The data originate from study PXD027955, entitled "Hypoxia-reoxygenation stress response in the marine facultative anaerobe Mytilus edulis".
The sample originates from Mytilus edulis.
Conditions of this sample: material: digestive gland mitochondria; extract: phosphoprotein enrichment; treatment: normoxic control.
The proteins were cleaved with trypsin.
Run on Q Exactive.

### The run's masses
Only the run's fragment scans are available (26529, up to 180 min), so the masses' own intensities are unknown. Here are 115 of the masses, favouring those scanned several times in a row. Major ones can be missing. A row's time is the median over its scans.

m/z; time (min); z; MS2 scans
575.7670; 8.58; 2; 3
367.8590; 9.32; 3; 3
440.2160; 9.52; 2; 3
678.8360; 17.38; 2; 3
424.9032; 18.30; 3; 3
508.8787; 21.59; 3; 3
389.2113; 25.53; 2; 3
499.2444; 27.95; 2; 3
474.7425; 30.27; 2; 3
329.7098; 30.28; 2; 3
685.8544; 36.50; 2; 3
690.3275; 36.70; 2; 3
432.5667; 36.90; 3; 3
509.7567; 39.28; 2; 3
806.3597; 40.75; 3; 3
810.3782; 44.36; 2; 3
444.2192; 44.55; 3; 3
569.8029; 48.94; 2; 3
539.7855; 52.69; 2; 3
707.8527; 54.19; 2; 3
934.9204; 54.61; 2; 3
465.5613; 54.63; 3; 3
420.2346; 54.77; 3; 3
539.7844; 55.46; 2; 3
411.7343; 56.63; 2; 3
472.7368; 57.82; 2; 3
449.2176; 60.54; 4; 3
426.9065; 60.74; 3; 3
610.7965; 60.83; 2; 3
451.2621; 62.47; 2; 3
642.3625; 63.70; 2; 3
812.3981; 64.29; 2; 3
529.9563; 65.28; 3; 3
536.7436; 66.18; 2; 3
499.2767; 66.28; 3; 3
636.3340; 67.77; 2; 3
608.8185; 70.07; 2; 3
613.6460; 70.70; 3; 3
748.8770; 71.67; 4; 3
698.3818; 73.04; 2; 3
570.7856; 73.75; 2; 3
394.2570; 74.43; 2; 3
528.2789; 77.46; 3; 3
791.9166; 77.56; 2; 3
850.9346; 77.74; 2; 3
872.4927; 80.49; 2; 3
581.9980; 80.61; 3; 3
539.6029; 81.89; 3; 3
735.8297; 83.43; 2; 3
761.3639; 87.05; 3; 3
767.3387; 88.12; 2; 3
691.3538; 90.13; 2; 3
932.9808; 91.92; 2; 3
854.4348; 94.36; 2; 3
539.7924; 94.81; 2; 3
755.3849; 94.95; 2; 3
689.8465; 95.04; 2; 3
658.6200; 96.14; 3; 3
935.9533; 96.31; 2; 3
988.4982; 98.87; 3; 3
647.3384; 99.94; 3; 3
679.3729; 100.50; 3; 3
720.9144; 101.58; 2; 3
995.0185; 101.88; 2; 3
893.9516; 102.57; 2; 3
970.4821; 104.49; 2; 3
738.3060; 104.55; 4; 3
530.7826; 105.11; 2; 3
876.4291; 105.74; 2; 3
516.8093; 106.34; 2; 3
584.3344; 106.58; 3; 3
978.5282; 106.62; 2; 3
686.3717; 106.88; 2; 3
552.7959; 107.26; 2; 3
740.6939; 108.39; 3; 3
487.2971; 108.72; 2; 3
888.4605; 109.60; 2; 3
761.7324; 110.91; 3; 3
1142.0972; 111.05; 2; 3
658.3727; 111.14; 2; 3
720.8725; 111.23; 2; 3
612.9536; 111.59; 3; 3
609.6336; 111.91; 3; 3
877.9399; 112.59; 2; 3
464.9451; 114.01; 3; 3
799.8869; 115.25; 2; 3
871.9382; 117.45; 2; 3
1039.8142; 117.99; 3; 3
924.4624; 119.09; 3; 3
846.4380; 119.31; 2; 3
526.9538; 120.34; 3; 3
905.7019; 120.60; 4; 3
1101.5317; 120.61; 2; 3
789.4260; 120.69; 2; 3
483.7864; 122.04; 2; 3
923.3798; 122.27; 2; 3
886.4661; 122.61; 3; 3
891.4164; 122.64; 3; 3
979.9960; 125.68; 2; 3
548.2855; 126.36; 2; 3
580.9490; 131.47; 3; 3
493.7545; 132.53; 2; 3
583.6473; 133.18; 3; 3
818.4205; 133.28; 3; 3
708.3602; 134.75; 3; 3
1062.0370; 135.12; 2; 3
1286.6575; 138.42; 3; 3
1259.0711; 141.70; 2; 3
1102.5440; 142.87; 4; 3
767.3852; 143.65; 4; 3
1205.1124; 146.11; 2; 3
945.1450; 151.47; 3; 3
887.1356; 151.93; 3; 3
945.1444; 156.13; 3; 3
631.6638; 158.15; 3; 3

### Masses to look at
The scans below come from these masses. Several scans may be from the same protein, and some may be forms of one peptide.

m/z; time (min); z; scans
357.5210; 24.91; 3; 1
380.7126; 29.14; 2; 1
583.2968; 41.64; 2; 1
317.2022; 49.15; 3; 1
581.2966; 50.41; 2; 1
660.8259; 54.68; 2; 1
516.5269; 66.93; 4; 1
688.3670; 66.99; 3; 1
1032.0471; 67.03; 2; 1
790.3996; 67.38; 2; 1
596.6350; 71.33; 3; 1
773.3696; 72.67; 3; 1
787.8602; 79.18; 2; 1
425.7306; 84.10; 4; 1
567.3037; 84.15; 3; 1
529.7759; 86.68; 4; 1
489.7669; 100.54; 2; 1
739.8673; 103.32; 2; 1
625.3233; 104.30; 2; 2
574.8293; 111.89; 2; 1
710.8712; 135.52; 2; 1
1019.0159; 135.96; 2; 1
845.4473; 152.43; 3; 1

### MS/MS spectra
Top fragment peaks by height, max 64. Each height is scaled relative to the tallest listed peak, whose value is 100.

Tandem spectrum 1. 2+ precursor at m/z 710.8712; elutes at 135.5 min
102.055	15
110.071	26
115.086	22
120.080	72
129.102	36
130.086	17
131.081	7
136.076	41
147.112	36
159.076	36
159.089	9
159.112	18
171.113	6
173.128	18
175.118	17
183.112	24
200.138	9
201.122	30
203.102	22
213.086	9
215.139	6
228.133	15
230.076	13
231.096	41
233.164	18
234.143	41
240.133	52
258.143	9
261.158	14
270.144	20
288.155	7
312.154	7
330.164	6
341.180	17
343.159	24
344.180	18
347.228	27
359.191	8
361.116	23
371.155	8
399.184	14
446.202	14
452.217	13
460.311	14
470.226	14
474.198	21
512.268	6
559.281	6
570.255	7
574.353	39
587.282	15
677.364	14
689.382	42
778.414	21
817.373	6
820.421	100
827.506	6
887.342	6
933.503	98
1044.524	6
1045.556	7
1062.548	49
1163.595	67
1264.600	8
Rank 1: ASVTELMDNLLSK
Assignment confidence: 0.99
Protein: MYO1 (MEDL_47296, A0A8S3TTT4)
Fragment annotation:
y1	147.112
y2	234.143
y3	347.228
y4	460.311
y5	574.353
y6	689.382
y7	820.421
y8	933.503
y9	1062.548
y10	1163.595
b2	159.076
b3	258.143
b4	359.191
y1-18	129.102
y1-17	130.086
b3-18	240.133
b4-18	341.180
b5-18	470.226
a2	131.081
VT-28 internal	173.128
VT-18 internal	183.112
NL-28 internal	200.138
VT internal	201.122
TE-28 internal	203.102
TE-18 internal	213.086
NL internal	228.133
DN internal	230.076
TE internal	231.096
SVT-18 internal	270.144
SVT internal	288.155
VTE-18 internal	312.154
VTE internal	330.164
DNL internal	343.159
TEL internal	344.180
MDN internal	361.116
LMDN internal	474.198
imm E	102.055

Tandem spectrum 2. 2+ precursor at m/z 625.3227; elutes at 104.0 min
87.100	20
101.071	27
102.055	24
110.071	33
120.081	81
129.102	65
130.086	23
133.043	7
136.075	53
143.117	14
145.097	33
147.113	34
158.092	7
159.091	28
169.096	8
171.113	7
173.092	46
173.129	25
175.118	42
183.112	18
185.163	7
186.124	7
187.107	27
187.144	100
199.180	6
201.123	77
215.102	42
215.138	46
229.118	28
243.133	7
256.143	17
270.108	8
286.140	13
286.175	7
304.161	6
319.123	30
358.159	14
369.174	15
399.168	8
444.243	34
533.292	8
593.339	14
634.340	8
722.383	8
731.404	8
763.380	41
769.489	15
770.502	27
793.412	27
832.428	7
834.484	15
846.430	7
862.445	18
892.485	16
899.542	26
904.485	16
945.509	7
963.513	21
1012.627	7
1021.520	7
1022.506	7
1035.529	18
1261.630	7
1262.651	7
Rank 1: DLEVAEAIYAR
Assignment confidence: 0.95
Protein: MYO1 (MEDL_47296, A0A8S3TTT4)
Fragment annotation:
y1	175.118
y5	593.339
y6	722.383
y7	793.412
y8	892.485
y9	1021.520
b2	229.118
b3	358.159
y1-17	158.092
a2	201.123
imm E	102.055
imm Y	136.075

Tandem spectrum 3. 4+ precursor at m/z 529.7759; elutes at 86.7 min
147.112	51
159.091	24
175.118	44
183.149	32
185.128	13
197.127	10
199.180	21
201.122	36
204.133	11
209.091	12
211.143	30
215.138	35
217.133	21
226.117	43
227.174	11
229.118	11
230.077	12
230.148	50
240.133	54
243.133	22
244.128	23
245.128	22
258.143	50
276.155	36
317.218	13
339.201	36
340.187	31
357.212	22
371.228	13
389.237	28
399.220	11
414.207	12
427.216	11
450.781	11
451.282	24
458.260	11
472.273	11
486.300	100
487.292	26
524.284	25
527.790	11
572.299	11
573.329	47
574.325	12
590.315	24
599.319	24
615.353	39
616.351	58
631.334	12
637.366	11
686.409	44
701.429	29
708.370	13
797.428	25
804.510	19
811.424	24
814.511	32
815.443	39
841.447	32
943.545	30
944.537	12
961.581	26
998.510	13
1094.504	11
Rank 1: DKLESQNDLEKELSPLEK as its M+1 isotope
Assignment confidence: 0.85
Also possible: DKLESQN[+0.9840]DLEKELSPLEK (0.10)
Deamidation and a 13C precursor both add about 1 Da.
Protein: TOM70 (MEDL_47691, A0A8S3TN41)
Fragment annotation, assuming the first:
y1	147.112
y2	276.155
y3	389.237
y4	486.300
y5	573.329
y6	686.409
y7	815.443
y8	943.545
y8^2+	472.273
b2	244.128
b3	357.212
y2-18	258.143
y3-18	371.228
y7-18	797.428
y7-18^2+	399.220
y9-18^2+	527.790
b2-18	226.117
b3-18	339.201
b3-17	340.187
ELSP internal	427.216
KLES internal	458.260

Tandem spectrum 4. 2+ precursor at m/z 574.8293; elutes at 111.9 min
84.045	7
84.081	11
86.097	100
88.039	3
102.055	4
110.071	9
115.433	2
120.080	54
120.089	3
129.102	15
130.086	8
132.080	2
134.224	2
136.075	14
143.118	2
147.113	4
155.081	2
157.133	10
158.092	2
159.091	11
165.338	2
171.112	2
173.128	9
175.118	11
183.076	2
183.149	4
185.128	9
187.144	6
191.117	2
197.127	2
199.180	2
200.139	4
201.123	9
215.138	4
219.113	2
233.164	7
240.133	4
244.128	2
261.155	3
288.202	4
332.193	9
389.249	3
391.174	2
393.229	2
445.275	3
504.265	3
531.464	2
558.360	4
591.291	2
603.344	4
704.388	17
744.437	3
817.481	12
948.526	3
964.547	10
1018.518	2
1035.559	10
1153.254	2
Rank 1: ISGFWLLANK
Assignment confidence: 0.99
Protein: lysophospholipase (MEDL_19568, A0A8S3REG6)
Fragment annotation:
y1	147.113
y2	261.155
y3	332.193
y4	445.275
y5	558.360
y6	744.437
y8	948.526
y9	1035.559
b2	201.123
b5	591.291
y1-18	129.102
y1-17	130.086
y2-17	244.128
b3-18	240.133
a2	173.128
LA-28 internal	157.133
LA internal	185.128
GFW internal	391.174
imm K-17	84.081
imm L/I	86.097
imm F	120.080
imm W	159.091

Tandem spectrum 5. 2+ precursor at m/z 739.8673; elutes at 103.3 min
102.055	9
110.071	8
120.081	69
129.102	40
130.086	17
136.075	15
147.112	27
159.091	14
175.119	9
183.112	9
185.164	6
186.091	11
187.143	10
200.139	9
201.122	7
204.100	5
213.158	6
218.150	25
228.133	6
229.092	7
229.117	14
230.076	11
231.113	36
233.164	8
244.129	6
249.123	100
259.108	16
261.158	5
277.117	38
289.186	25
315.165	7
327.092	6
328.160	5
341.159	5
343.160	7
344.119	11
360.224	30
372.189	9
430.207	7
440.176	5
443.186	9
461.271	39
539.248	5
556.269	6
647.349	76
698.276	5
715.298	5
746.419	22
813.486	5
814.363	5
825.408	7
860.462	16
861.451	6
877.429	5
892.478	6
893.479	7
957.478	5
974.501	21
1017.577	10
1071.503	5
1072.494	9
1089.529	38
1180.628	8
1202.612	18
Rank 1: EFLDNNVWTAAAK
Assignment confidence: 0.99
Protein: Amine oxidase (MEDL_63363, A0A8S3VA73)
Fragment annotation:
y1	147.112
y2	218.150
y3	289.186
y4	360.224
y5	461.271
y6	647.349
y7	746.419
y8	860.462
y9	974.501
y10	1089.529
y11	1202.612
b2	277.117
y1-18	129.102
y1-17	130.086
y2-18	200.139
y2-17	201.122
y9-17	957.478
y10-17	1072.494
b2-18	259.108
b3-18	372.189
b6-18	715.298
b7-18	814.363
a1	102.055
a2	249.123
NN internal	229.092
LD internal	229.117
DN internal	230.076
FL-28 internal	233.164
TAA internal	244.129
FL internal	261.158
TAAA internal	315.165
NNV internal	328.160
LDN internal	343.160
DNN internal	344.119
WTAA internal	430.207
DNNV internal	443.186
imm F	120.081
imm W	159.091

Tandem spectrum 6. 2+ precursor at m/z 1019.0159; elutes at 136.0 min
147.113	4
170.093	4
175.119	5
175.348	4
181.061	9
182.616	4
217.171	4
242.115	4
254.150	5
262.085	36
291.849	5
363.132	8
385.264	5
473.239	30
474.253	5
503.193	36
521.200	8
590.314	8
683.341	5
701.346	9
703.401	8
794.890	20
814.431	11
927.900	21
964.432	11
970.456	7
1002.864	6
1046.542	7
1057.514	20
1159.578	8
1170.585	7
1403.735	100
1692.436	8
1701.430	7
Rank 1: NM[+15.9949]TSAIPFLDVEINEISK
Assignment confidence: 0.90
Protein: COP9 signalosome complex subunit 3 (MEDL_18929, A0A8S3R702)
Fragment annotation:
y1	147.113
y5	590.314
y6	703.401
y9	1046.542
y12	1403.735
b2	262.085
b3	363.132
b5	521.200
y7-18	814.431
b5-18	503.193
PFLD internal	473.239
PFLDVE internal	701.346

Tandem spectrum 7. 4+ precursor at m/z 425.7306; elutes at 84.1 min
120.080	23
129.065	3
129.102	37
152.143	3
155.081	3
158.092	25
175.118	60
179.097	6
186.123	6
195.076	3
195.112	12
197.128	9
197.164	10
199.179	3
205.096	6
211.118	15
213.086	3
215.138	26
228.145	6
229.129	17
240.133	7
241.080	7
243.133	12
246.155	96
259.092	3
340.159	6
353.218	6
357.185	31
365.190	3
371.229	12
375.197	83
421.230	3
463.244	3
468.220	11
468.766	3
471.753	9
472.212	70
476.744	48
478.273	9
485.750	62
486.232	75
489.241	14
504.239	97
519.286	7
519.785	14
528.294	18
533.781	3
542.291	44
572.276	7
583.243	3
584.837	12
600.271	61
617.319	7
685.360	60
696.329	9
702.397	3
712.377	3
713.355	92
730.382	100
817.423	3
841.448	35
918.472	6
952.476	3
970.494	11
Rank 1: AREDQLKELLEEAR
Assignment confidence: 0.99
Protein: ATPeV1E (MEDL_6893, A0A8S3Q8I9)
Fragment annotation:
y1	175.118
y2	246.155
y3	375.197
y4	504.239
y5	617.319
b2	228.145
b3	357.185
b3^2+	179.097
b4	472.212
b5	600.271
b6	713.355
b7	841.448
b7^2+	421.230
b8	970.494
b8^2+	485.750
b9^2+	542.291
y1-17	158.092
y2-17	229.129
y4-18	486.232
b2-17	211.118
b3-17	340.159
b5-17	583.243
b6-17	696.329
b8-18	952.476
b8-18^2+	476.744
b9-17^2+	533.781
a5	572.276
a6	685.360
EL-28 internal	215.138
EE-18 internal	241.080
EL internal	243.133
EE internal	259.092
LKE-18 internal	353.218
LKE internal	371.229

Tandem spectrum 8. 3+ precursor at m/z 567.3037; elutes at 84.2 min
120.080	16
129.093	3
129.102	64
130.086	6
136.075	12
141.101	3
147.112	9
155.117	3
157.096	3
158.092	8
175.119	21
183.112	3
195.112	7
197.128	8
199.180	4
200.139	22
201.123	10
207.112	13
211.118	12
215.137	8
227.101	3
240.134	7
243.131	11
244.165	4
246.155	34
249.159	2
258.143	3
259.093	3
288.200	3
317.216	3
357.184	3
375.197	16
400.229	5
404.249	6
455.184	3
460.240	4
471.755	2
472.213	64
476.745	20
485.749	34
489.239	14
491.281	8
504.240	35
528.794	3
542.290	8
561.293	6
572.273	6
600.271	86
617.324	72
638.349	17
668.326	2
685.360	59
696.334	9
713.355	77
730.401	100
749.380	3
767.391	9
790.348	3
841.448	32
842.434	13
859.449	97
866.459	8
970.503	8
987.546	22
The same neutral mass as scan 7, in a different charge state and at about the same time. The peaks in common include that scan's b7, b8^2+, b9^2+, y1, y2, y3, y4 and y5.
Rank 1: AREDQLKELLEEAR
Assignment confidence: 0.99
Protein: ATPeV1E (MEDL_6893, A0A8S3Q8I9)
Fragment annotation:
y1	175.119
y2	246.155
y3	375.197
y4	504.240
y5	617.324
y6	730.401
y7	859.449
y8	987.546
b3	357.184
b4	472.213
b5	600.271
b6	713.355
b7	841.448
b8^2+	485.749
b9^2+	542.290
y1-17	158.092
b2-17	211.118
b4-17	455.184
b6-17	696.334
b8-18^2+	476.745
a5	572.273
a6	685.360
precursor-18^3+	561.293
EL-28 internal	215.137
KE-18 internal	240.134
EL internal	243.131
KE internal	258.143
EE internal	259.093

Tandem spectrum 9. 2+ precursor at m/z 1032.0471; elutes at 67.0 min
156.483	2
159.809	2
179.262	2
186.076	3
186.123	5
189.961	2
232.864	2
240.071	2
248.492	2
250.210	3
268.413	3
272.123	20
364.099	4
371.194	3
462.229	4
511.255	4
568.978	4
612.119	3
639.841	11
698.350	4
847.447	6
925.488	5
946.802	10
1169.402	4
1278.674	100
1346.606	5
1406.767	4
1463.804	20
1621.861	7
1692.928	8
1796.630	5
Rank 1: GDVVASAGKPGEVVVHVASER
Assignment confidence: 0.90
Protein: UspA domain-containing protein (MEDL_8116, A0A8S3QCV8)
Fragment annotation:
y4	462.229
y6	698.350
y12	1278.674
y12^2+	639.841
y13	1406.767
y14	1463.804
y16	1621.861
b3	272.123
b4	371.194
GK internal	186.123

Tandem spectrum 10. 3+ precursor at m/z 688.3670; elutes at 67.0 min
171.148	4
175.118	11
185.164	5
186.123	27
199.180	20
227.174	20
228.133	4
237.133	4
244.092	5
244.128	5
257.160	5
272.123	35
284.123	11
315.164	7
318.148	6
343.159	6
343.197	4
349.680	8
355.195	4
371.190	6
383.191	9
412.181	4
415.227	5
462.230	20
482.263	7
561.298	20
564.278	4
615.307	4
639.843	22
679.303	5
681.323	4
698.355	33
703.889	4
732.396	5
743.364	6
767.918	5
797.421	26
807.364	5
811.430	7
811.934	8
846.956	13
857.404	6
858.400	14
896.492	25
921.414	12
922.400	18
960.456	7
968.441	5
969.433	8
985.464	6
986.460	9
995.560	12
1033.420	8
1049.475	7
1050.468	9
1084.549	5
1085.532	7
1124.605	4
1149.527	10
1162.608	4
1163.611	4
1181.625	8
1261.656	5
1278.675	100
The same neutral mass as scan 9, at another charge and at about the same time. The peaks in common include that scan's b3, b4, y4, y6, y12 and y12^2+.
Rank 1: GDVVASAGKPGEVVVHVASER
Assignment confidence: 0.99
Protein: UspA domain-containing protein (MEDL_8116, A0A8S3QCV8)
Fragment annotation:
y1	175.118
y4	462.230
y5	561.298
y6	698.355
y6^2+	349.680
y7	797.421
y8	896.492
y9	995.560
y10	1124.605
y11	1181.625
y12	1278.675
y12^2+	639.843
y13^2+	703.889
y14^2+	732.396
y15^2+	767.918
y16^2+	811.430
y17^2+	846.956
b3	272.123
b4	371.190
y6-17	681.323
y11-18	1163.611
y12-17	1261.656
a3	244.128
a4	343.197
GK internal	186.123
VH internal	237.133
AGK internal	257.160
PGE internal	284.123
PGEV internal	383.191
y16^2+ 13C	811.934

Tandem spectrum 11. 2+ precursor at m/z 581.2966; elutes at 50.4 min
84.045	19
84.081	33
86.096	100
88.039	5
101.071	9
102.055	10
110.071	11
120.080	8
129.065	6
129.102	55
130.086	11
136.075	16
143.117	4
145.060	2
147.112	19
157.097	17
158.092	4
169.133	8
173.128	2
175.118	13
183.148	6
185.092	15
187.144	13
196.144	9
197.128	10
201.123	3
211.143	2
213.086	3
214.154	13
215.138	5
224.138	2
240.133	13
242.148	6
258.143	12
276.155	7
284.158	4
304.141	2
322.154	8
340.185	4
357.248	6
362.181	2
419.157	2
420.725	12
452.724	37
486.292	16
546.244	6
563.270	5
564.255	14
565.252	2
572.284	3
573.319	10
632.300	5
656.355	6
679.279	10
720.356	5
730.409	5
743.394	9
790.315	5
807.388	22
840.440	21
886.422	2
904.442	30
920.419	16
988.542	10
Rank 1: SGLPSM[+15.9949]SPLEK
Assignment confidence: 0.99
Protein: MYO1 (MEDL_47296, A0A8S3TTT4)
Fragment annotation:
y1	147.112
y2	276.155
y4	486.292
y5	573.319
y6	720.356
y7	807.388
y8	904.442
y8^2+	452.724
b2	145.060
b3	258.143
b9	886.422
y1-18	129.102
y1-17	130.086
y6-64	656.355
y7-64	743.394
y8-64	840.440
y8-64^2+	420.725
b3-18	240.133
precursor-18^2+	572.284
PLE internal	340.185
PSM[+15.9949]S internal	419.157
imm E-18	84.045
imm K-17	84.081
imm L/I	86.096
imm E	102.055

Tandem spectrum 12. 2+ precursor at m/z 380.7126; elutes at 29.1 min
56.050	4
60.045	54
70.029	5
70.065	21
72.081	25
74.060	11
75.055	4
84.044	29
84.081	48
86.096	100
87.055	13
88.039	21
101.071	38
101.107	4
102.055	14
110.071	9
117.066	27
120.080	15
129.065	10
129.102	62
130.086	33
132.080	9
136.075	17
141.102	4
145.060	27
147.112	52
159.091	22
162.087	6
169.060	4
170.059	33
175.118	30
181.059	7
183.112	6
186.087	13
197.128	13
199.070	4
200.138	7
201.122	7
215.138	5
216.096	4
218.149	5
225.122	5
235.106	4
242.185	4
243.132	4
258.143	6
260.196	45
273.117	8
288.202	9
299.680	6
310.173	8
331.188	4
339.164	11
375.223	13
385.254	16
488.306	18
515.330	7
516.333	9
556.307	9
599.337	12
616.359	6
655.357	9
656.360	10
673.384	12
Rank 1: SGQLDLK
Assignment confidence: 0.99
Protein: MYO1 (MEDL_47296, A0A8S3TTT4)
Fragment annotation:
y1	147.112
y2	260.196
y3	375.223
y4	488.306
y5	616.359
y6	673.384
b2	145.060
b3	273.117
y1-18	129.102
y1-17	130.086
y2-18	242.185
y5-17	599.337
y5-18^2+	299.680
y6-17	656.360
a1	60.045
a2	117.066
imm Q-17	84.044
imm K-17	84.081
imm L/I	86.096
imm D	88.039
imm Q	101.071
imm K	101.107

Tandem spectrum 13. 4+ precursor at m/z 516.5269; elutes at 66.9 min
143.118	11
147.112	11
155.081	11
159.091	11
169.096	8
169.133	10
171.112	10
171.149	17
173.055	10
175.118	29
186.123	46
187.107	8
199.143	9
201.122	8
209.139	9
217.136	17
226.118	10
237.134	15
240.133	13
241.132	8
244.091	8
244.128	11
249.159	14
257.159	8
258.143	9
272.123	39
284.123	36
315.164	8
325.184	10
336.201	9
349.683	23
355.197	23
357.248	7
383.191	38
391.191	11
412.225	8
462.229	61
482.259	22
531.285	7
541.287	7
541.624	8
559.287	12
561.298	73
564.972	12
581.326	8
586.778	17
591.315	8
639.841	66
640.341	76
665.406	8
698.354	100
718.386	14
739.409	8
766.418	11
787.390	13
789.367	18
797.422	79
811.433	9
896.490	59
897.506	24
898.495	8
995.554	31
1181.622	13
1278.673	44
The same neutral mass as scan 10, in a different charge state and at about the same time. The peaks in common include that scan's y6^2+, y7, y8, y9, y11, y12, y12^2+ and y16^2+.
Rank 1: GDVVASAGKPGEVVVHVASER
Assignment confidence: 0.99
Protein: UspA domain-containing protein (MEDL_8116, A0A8S3QCV8)
Fragment annotation:
y1	175.118
y3	391.191
y4	462.229
y5	561.298
y6	698.354
y6^2+	349.683
y7	797.422
y8	896.490
y9	995.554
y11	1181.622
y11^2+	591.315
y12	1278.673
y12^2+	639.841
y16^2+	811.433
y16^3+	541.287
y17^3+	564.972
b2	173.055
b3	272.123
a3	244.128
VA-28 internal	143.118
PG internal	155.081
VA internal	171.112
VV-28 internal	171.149
GK internal	186.123
VV internal	199.143
VH-28 internal	209.139
VH internal	237.134
VAS-18 internal	240.133
AGK internal	257.159
VAS internal	258.143
PGE internal	284.123
VVH internal	336.201
PGEV internal	383.191
PGEVV internal	482.259
PGEVVV internal	581.326
y16^3+ 13C	541.624
y12^2+ 13C	640.341

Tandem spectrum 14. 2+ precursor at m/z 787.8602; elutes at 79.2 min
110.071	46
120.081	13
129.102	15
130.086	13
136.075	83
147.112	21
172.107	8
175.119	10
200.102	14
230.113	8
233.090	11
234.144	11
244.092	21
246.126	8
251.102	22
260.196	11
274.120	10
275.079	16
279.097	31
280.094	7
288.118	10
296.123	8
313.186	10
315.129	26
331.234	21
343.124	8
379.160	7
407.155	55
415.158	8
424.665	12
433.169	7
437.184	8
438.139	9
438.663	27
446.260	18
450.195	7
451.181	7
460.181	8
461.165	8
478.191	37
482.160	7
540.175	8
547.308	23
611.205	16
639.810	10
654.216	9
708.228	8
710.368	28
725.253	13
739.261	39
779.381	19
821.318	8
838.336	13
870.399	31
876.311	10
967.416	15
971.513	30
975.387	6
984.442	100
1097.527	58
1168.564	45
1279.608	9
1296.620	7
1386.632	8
Rank 1: YDQAINC[+57.0215]YTDAIK
Assignment confidence: 0.99
Protein: TOM70 (MEDL_47691, A0A8S3TN41)
Fragment annotation:
y1	147.112
y2	260.196
y3	331.234
y4	446.260
y5	547.308
y6	710.368
y7	870.399
y8	984.442
y9	1097.527
y10	1168.564
y11	1296.620
b2	279.097
b3	407.155
b4	478.191
y1-18	129.102
y1-17	130.086
y8-17	967.416
y11-18^2+	639.810
b4-18	460.181
b4-17	461.165
a2	251.102
a3	379.160
a4	450.195
QA-28 internal	172.107
QA internal	200.102
DQ internal	244.092
NC[+57.0215] internal	275.079
TDA internal	288.118
QAI internal	313.186
DQA internal	315.129
YTDA internal	451.181
C[+57.0215]YTD internal	540.175
imm Y	136.075

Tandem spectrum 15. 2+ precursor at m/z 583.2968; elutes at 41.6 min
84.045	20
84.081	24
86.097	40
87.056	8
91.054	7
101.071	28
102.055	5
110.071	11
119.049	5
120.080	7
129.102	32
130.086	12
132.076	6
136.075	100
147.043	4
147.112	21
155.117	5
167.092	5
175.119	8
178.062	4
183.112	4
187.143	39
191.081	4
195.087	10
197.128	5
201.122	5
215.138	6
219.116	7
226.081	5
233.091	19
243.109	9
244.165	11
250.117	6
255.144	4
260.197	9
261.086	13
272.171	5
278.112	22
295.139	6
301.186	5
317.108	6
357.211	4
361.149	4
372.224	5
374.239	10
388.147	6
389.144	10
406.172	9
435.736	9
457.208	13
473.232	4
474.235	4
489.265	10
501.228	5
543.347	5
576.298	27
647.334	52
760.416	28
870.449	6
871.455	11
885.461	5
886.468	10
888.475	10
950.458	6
Rank 1: YNQLASDNLK
Assignment confidence: 0.99
Protein: Polypeptide N-acetylgalactosaminyltransferase (MEDL_2919, A0A8S3PXW3)
Fragment annotation:
y1	147.112
y2	260.197
y3	374.239
y4	489.265
y5	576.298
y6	647.334
y7	760.416
y8	888.475
b2	278.112
b3	406.172
y1-18	129.102
y1-17	130.086
y3-17	357.211
y8-17	871.455
y8-18^2+	435.736
b2-17	261.086
b3-17	389.144
a2	250.117
NQ internal	243.109
SDN internal	317.108
ASDN internal	388.147
imm Q-17	84.045
imm K-17	84.081
imm L/I	86.097
imm N	87.056
imm Q	101.071
imm Y	136.075

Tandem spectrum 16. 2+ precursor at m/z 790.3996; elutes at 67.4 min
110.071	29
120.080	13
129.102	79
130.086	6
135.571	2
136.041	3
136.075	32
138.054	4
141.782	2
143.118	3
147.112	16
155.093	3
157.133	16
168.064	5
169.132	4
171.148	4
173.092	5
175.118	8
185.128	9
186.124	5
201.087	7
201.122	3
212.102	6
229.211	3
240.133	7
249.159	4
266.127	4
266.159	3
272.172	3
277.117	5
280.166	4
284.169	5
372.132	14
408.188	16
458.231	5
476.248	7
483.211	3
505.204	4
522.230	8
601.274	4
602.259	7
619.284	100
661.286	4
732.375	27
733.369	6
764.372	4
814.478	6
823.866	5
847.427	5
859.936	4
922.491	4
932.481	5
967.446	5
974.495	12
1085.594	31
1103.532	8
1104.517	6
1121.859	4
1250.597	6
Rank 1: AEKFEEIIPNC[+57.0215]TK as its M+1 isotope
Assignment confidence: 0.99
Protein: TOM70 (MEDL_47691, A0A8S3TN41)
Fragment annotation:
y1	147.112
y3	408.188
y4	522.230
y5	619.284
y6	732.375
y8	974.495
y9	1103.532
y10	1250.597
b2	201.087
b4	476.248
b7	847.427
y1-18	129.102
y1-17	130.086
y4-17	505.204
y5-18	601.274
y5-17	602.259
b4-18	458.231
a2	173.092
PN internal	212.102
FE internal	277.117
PNC[+57.0215] internal	372.132
imm F	120.080

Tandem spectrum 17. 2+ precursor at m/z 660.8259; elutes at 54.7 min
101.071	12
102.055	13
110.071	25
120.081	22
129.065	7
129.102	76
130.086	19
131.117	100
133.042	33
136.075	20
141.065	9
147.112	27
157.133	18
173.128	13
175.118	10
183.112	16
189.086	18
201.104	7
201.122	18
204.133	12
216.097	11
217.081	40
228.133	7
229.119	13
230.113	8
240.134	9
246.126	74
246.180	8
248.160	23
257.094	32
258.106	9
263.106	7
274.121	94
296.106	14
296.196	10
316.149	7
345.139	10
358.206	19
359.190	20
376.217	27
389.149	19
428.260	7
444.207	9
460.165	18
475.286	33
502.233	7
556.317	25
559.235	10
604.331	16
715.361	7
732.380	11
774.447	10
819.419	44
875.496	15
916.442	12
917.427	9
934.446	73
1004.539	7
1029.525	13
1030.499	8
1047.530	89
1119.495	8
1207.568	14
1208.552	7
Rank 1: LC[+57.0215]LDSQEVQTK
Assignment confidence: 0.99
Protein: Polypeptide N-acetylgalactosaminyltransferase (MEDL_2919, A0A8S3PXW3)
Fragment annotation:
y1	147.112
y2	248.160
y3	376.217
y4	475.286
y5	604.331
y6	732.380
y7	819.419
y8	934.446
y9	1047.530
y10	1207.568
b2	274.121
b4	502.233
y1-18	129.102
y1-17	130.086
y3-18	358.206
y3-17	359.190
y6-17	715.361
y8-18	916.442
y8-17	917.427
y9-18	1029.525
y9-17	1030.499
a2	246.126
LD-28 internal	201.122
SQ internal	216.097
VQ internal	228.133
LD internal	229.119
QT internal	230.113
QE internal	258.106
LDS internal	316.149
SQE internal	345.139
C[+57.0215]LD internal	389.149
LDSQ internal	444.207
DSQE internal	460.165
imm Q	101.071
imm E	102.055
imm C(cam)	133.042

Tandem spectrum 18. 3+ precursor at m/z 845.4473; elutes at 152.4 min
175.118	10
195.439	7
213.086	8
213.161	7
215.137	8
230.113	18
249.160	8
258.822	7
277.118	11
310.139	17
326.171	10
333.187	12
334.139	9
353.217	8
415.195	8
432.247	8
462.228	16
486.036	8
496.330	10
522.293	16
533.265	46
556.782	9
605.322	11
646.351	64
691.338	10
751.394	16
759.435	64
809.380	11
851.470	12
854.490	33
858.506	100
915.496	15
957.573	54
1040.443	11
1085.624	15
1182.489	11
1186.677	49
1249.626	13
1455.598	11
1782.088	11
Rank 1: YSTFQVTPPDLVTQVVLIAESAR
Assignment confidence: 0.90
Protein: Phosphorylase b kinase regulatory subunit (MEDL_35947, A0A8S3SR19)
Fragment annotation:
y1	175.118
y3	333.187
y4	462.228
y5	533.265
y6	646.351
y7	759.435
y8	858.506
y9	957.573
y10	1085.624
y11	1186.677
y16^2+	854.490
b11	1249.626
b3-18	334.139
b7-18	809.380
PD internal	213.086
LV internal	213.161
TQ internal	230.113
PPD internal	310.139
PDL internal	326.171
PPDLV internal	522.293

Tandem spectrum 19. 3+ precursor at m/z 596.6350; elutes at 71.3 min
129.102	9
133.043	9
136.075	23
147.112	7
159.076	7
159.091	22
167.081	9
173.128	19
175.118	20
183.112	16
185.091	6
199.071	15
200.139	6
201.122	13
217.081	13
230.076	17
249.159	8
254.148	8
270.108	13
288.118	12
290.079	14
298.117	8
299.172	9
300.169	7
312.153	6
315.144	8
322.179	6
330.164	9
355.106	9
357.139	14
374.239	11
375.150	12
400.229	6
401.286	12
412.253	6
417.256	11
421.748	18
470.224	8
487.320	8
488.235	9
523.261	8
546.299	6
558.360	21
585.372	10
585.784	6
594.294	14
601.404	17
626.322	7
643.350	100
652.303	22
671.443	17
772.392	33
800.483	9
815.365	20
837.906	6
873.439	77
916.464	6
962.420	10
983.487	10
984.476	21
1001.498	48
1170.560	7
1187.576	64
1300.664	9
Rank 1: LSASEIWQTEPENKR
Assignment confidence: 0.99
Protein: Amine oxidase (MEDL_63363, A0A8S3VA73)
Fragment annotation:
y1	175.118
y3	417.256
y4	546.299
y5	643.350
y5^2+	322.179
y6	772.392
y7	873.439
y8	1001.498
y9	1187.576
y9^2+	594.294
y10	1300.664
y14^2+	837.906
b2	201.122
b5	488.235
y3-17	400.229
y5-17	626.322
y8-18	983.487
y8-17	984.476
y9-17	1170.560
y9-17^2+	585.784
b2-18	183.112
b3-18	254.148
b5-18	470.224
a2	173.128
SA internal	159.076
SE-18 internal	199.071
SE internal	217.081
ASE-18 internal	270.108
ASE internal	288.118
IW internal	300.169
SEI-18 internal	312.153
WQ internal	315.144
SEI internal	330.164
SASE internal	375.150
imm W	159.091
Likely interfering peptide: ETC[+57.0215]EIAINIK/2 at m/z 595.81, with y1 147.112, y3 374.239, y4 487.320, y5 558.360, y6 671.443, y7 800.483

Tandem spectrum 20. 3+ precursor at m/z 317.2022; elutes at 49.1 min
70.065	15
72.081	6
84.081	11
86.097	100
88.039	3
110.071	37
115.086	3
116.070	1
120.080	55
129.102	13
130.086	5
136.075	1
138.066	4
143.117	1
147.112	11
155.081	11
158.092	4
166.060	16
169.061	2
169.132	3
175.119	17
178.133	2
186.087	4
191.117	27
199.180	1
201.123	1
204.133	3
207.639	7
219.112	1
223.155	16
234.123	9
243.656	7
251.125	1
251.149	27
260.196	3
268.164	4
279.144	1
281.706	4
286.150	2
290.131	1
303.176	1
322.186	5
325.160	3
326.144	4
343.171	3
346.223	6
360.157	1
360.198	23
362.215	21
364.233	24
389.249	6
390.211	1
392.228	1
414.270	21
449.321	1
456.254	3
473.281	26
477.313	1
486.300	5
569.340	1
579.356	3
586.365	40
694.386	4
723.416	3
Rank 1: LIHLLGQR
Assignment confidence: 0.99
Protein: lysophospholipase (MEDL_19568, A0A8S3REG6)
Fragment annotation:
y1	175.119
y2	303.176
y3	360.198
y4	473.281
y5	586.365
y6	723.416
y6^2+	362.215
b3	364.233
b4	477.313
y1-17	158.092
y2-17	286.150
y3-17	343.171
y4-17	456.254
y5-17	569.340
b3-18	346.223
a2	199.180
a4	449.321
GQ internal	186.087
IH-28 internal	223.155
IH internal	251.149
imm L/I	86.097
imm H	110.071

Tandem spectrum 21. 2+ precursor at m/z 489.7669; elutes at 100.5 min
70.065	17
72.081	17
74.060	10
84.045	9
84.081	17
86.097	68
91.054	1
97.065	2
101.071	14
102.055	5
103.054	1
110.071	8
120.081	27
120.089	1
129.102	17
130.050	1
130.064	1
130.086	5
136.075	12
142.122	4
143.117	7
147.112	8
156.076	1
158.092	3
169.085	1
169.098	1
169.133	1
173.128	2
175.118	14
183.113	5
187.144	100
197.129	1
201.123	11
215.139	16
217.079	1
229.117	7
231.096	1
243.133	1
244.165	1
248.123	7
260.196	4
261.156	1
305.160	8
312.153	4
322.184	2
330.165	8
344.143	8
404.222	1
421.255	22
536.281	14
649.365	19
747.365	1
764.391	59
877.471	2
Rank 1: TLDIDVFR
Assignment confidence: 0.99
Protein: MYO1 (MEDL_47296, A0A8S3TTT4)
Fragment annotation:
y1	175.118
y2	322.184
y3	421.255
y4	536.281
y5	649.365
y6	764.391
y7	877.471
b2	215.139
b3	330.165
y1-17	158.092
y2-17	305.160
y6-17	747.365
b2-18	197.129
b3-18	312.153
a1	74.060
a2	187.144
LD-28 internal	201.123
LD internal	229.117
DID internal	344.143
imm V	72.081
imm L/I	86.097
imm F	120.081

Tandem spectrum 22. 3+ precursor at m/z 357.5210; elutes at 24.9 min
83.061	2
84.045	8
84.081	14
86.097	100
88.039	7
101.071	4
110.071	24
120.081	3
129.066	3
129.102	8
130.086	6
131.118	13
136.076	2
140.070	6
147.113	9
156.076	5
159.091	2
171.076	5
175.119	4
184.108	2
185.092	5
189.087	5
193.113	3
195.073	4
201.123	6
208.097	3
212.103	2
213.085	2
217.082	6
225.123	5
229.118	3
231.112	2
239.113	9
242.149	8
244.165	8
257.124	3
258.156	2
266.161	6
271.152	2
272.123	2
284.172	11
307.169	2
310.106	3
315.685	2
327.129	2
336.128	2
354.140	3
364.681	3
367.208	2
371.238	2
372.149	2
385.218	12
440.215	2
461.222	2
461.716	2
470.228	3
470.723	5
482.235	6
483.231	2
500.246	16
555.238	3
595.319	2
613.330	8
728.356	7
Rank 1: LQTDLDTHK
Assignment confidence: 0.99
Protein: UspA domain-containing protein (MEDL_8116, A0A8S3QCV8)
Fragment annotation:
y1	147.113
y2	284.172
y3	385.218
y3^2+	193.113
y4	500.246
y5	613.330
y5^2+	307.169
y6	728.356
y6^2+	364.681
b2	242.149
y1-18	129.102
y1-17	130.086
y2-18	266.161
y3-18	367.208
y3-18^2+	184.108
y4-18	482.235
y5-18	595.319
y8-18^2+	470.228
y8-17^2+	470.723
b2-17	225.123
b4-18	440.215
TD-28 internal	189.087
DL-28 internal	201.123
TD internal	217.082
DL internal	229.118
TH internal	239.113
DTH-18 internal	336.128
DTH internal	354.140
imm Q-17	84.045
imm K-17	84.081
imm L/I	86.097
imm D	88.039
imm Q	101.071
imm H	110.071

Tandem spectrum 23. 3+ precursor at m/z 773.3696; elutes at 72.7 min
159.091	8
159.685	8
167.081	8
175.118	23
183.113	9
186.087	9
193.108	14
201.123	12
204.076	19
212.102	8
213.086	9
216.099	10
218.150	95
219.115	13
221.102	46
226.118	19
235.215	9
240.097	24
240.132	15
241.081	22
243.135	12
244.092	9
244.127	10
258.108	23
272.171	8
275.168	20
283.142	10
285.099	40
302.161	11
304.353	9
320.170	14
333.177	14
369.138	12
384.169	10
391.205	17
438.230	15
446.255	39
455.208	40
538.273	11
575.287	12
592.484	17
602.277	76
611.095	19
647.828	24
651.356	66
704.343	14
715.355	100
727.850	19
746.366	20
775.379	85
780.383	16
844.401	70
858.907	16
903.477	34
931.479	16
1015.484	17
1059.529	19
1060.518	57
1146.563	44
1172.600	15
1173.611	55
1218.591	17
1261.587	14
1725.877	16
Rank 1: HM[+15.9949]VAFIEQEANEKAEEIDAK
Assignment confidence: 0.99
Protein: ATPeV1E (MEDL_6893, A0A8S3Q8I9)
Fragment annotation:
y2	218.150
y3	333.177
y4	446.255
y6	704.343
y7	775.379
y8	903.477
y10	1146.563
y15^2+	858.907
b2	285.099
b3	384.169
b4	455.208
b5	602.277
b6	715.355
b7	844.401
y2-17	201.123
y9-17	1015.484
b2-64	221.102
b3-64	320.170
b4-64	391.205
b5-64	538.273
b6-64	651.356
AN internal	186.087
NE-28 internal	216.099
EQ-18 internal	240.097
IE internal	243.135
NE internal	244.092
EQ internal	258.108

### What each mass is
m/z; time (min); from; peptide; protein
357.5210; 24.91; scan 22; LQTDLDTHK; UspA domain-containing protein (A0A8S3QCV8)
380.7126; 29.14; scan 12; SGQLDLK; MYO1 (A0A8S3TTT4)
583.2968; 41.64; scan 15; YNQLASDNLK; Polypeptide N-acetylgalactosaminyltransferase (A0A8S3PXW3)
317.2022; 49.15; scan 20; LIHLLGQR; lysophospholipase (A0A8S3REG6)
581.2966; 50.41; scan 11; SGLPSM[+15.9949]SPLEK; MYO1 (A0A8S3TTT4)
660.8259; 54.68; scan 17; LC[+57.0215]LDSQEVQTK; Polypeptide N-acetylgalactosaminyltransferase (A0A8S3PXW3)
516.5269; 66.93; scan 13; GDVVASAGKPGEVVVHVASER; UspA domain-containing protein (A0A8S3QCV8)
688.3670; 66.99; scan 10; GDVVASAGKPGEVVVHVASER; UspA domain-containing protein (A0A8S3QCV8)
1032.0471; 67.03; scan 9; GDVVASAGKPGEVVVHVASER; UspA domain-containing protein (A0A8S3QCV8)
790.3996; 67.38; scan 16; AEKFEEIIPNC[+57.0215]TK as its M+1 isotope; TOM70 (A0A8S3TN41)
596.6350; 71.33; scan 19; LSASEIWQTEPENKR; Amine oxidase (A0A8S3VA73)
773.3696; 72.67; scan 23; HM[+15.9949]VAFIEQEANEKAEEIDAK; ATPeV1E (A0A8S3Q8I9)
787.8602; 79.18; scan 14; YDQAINC[+57.0215]YTDAIK; TOM70 (A0A8S3TN41)
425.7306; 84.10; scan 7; AREDQLKELLEEAR; ATPeV1E (A0A8S3Q8I9)
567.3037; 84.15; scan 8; AREDQLKELLEEAR; ATPeV1E (A0A8S3Q8I9)
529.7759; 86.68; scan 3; DKLESQNDLEKELSPLEK as its M+1 isotope; TOM70 (A0A8S3TN41)
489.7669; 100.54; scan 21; TLDIDVFR; MYO1 (A0A8S3TTT4)
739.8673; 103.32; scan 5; EFLDNNVWTAAAK; Amine oxidase (A0A8S3VA73)
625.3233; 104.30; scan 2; DLEVAEAIYAR; MYO1 (A0A8S3TTT4)
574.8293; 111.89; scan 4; ISGFWLLANK; lysophospholipase (A0A8S3REG6)
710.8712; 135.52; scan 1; ASVTELMDNLLSK; MYO1 (A0A8S3TTT4)
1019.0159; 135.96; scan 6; NM[+15.9949]TSAIPFLDVEINEISK; COP9 signalosome complex subunit 3 (A0A8S3R702)
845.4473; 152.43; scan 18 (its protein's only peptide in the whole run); YSTFQVTPPDLVTQVVLIAESAR; Phosphorylase b kinase regulatory subunit (A0A8S3SR19) (rests on one peptide)

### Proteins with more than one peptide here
- Scans 1, 2, 11, 12 and 21: 5 peptides of MYO1 (MEDL_47296, A0A8S3TTT4). These scans cover residues 87-97, 257-264, 329-341, 357-363 and 565-575 of its 817 residues.
- Scans 3, 14 and 16: 3 peptides of TOM70 (MEDL_47691, A0A8S3TN41). These scans cover residues 17-34, 51-63 and 225-237 of its 445 residues.
- Scans 4 and 20: 2 peptides of lysophospholipase (MEDL_19568, A0A8S3REG6). These scans cover residues 176-183 and 553-562 of its 625 residues.
- Scans 5 and 19: 2 peptides of Amine oxidase (MEDL_63363, A0A8S3VA73). These scans cover residues 675-687 and 866-880 of its 926 residues.
- Scans 7, 8 and 23: 2 peptides of ATPeV1E (MEDL_6893, A0A8S3Q8I9). These scans cover residues 14-33 and 86-99 of its 179 residues.
- Scans 9, 10, 13 and 22: 2 peptides of UspA domain-containing protein (MEDL_8116, A0A8S3QCV8). These scans cover residues 62-70 and 87-107 of its 162 residues.
- Scans 15 and 17: 2 peptides of Polypeptide N-acetylgalactosaminyltransferase (MEDL_2919, A0A8S3PXW3). These scans cover residues 123-132 and 557-567 of its 591 residues.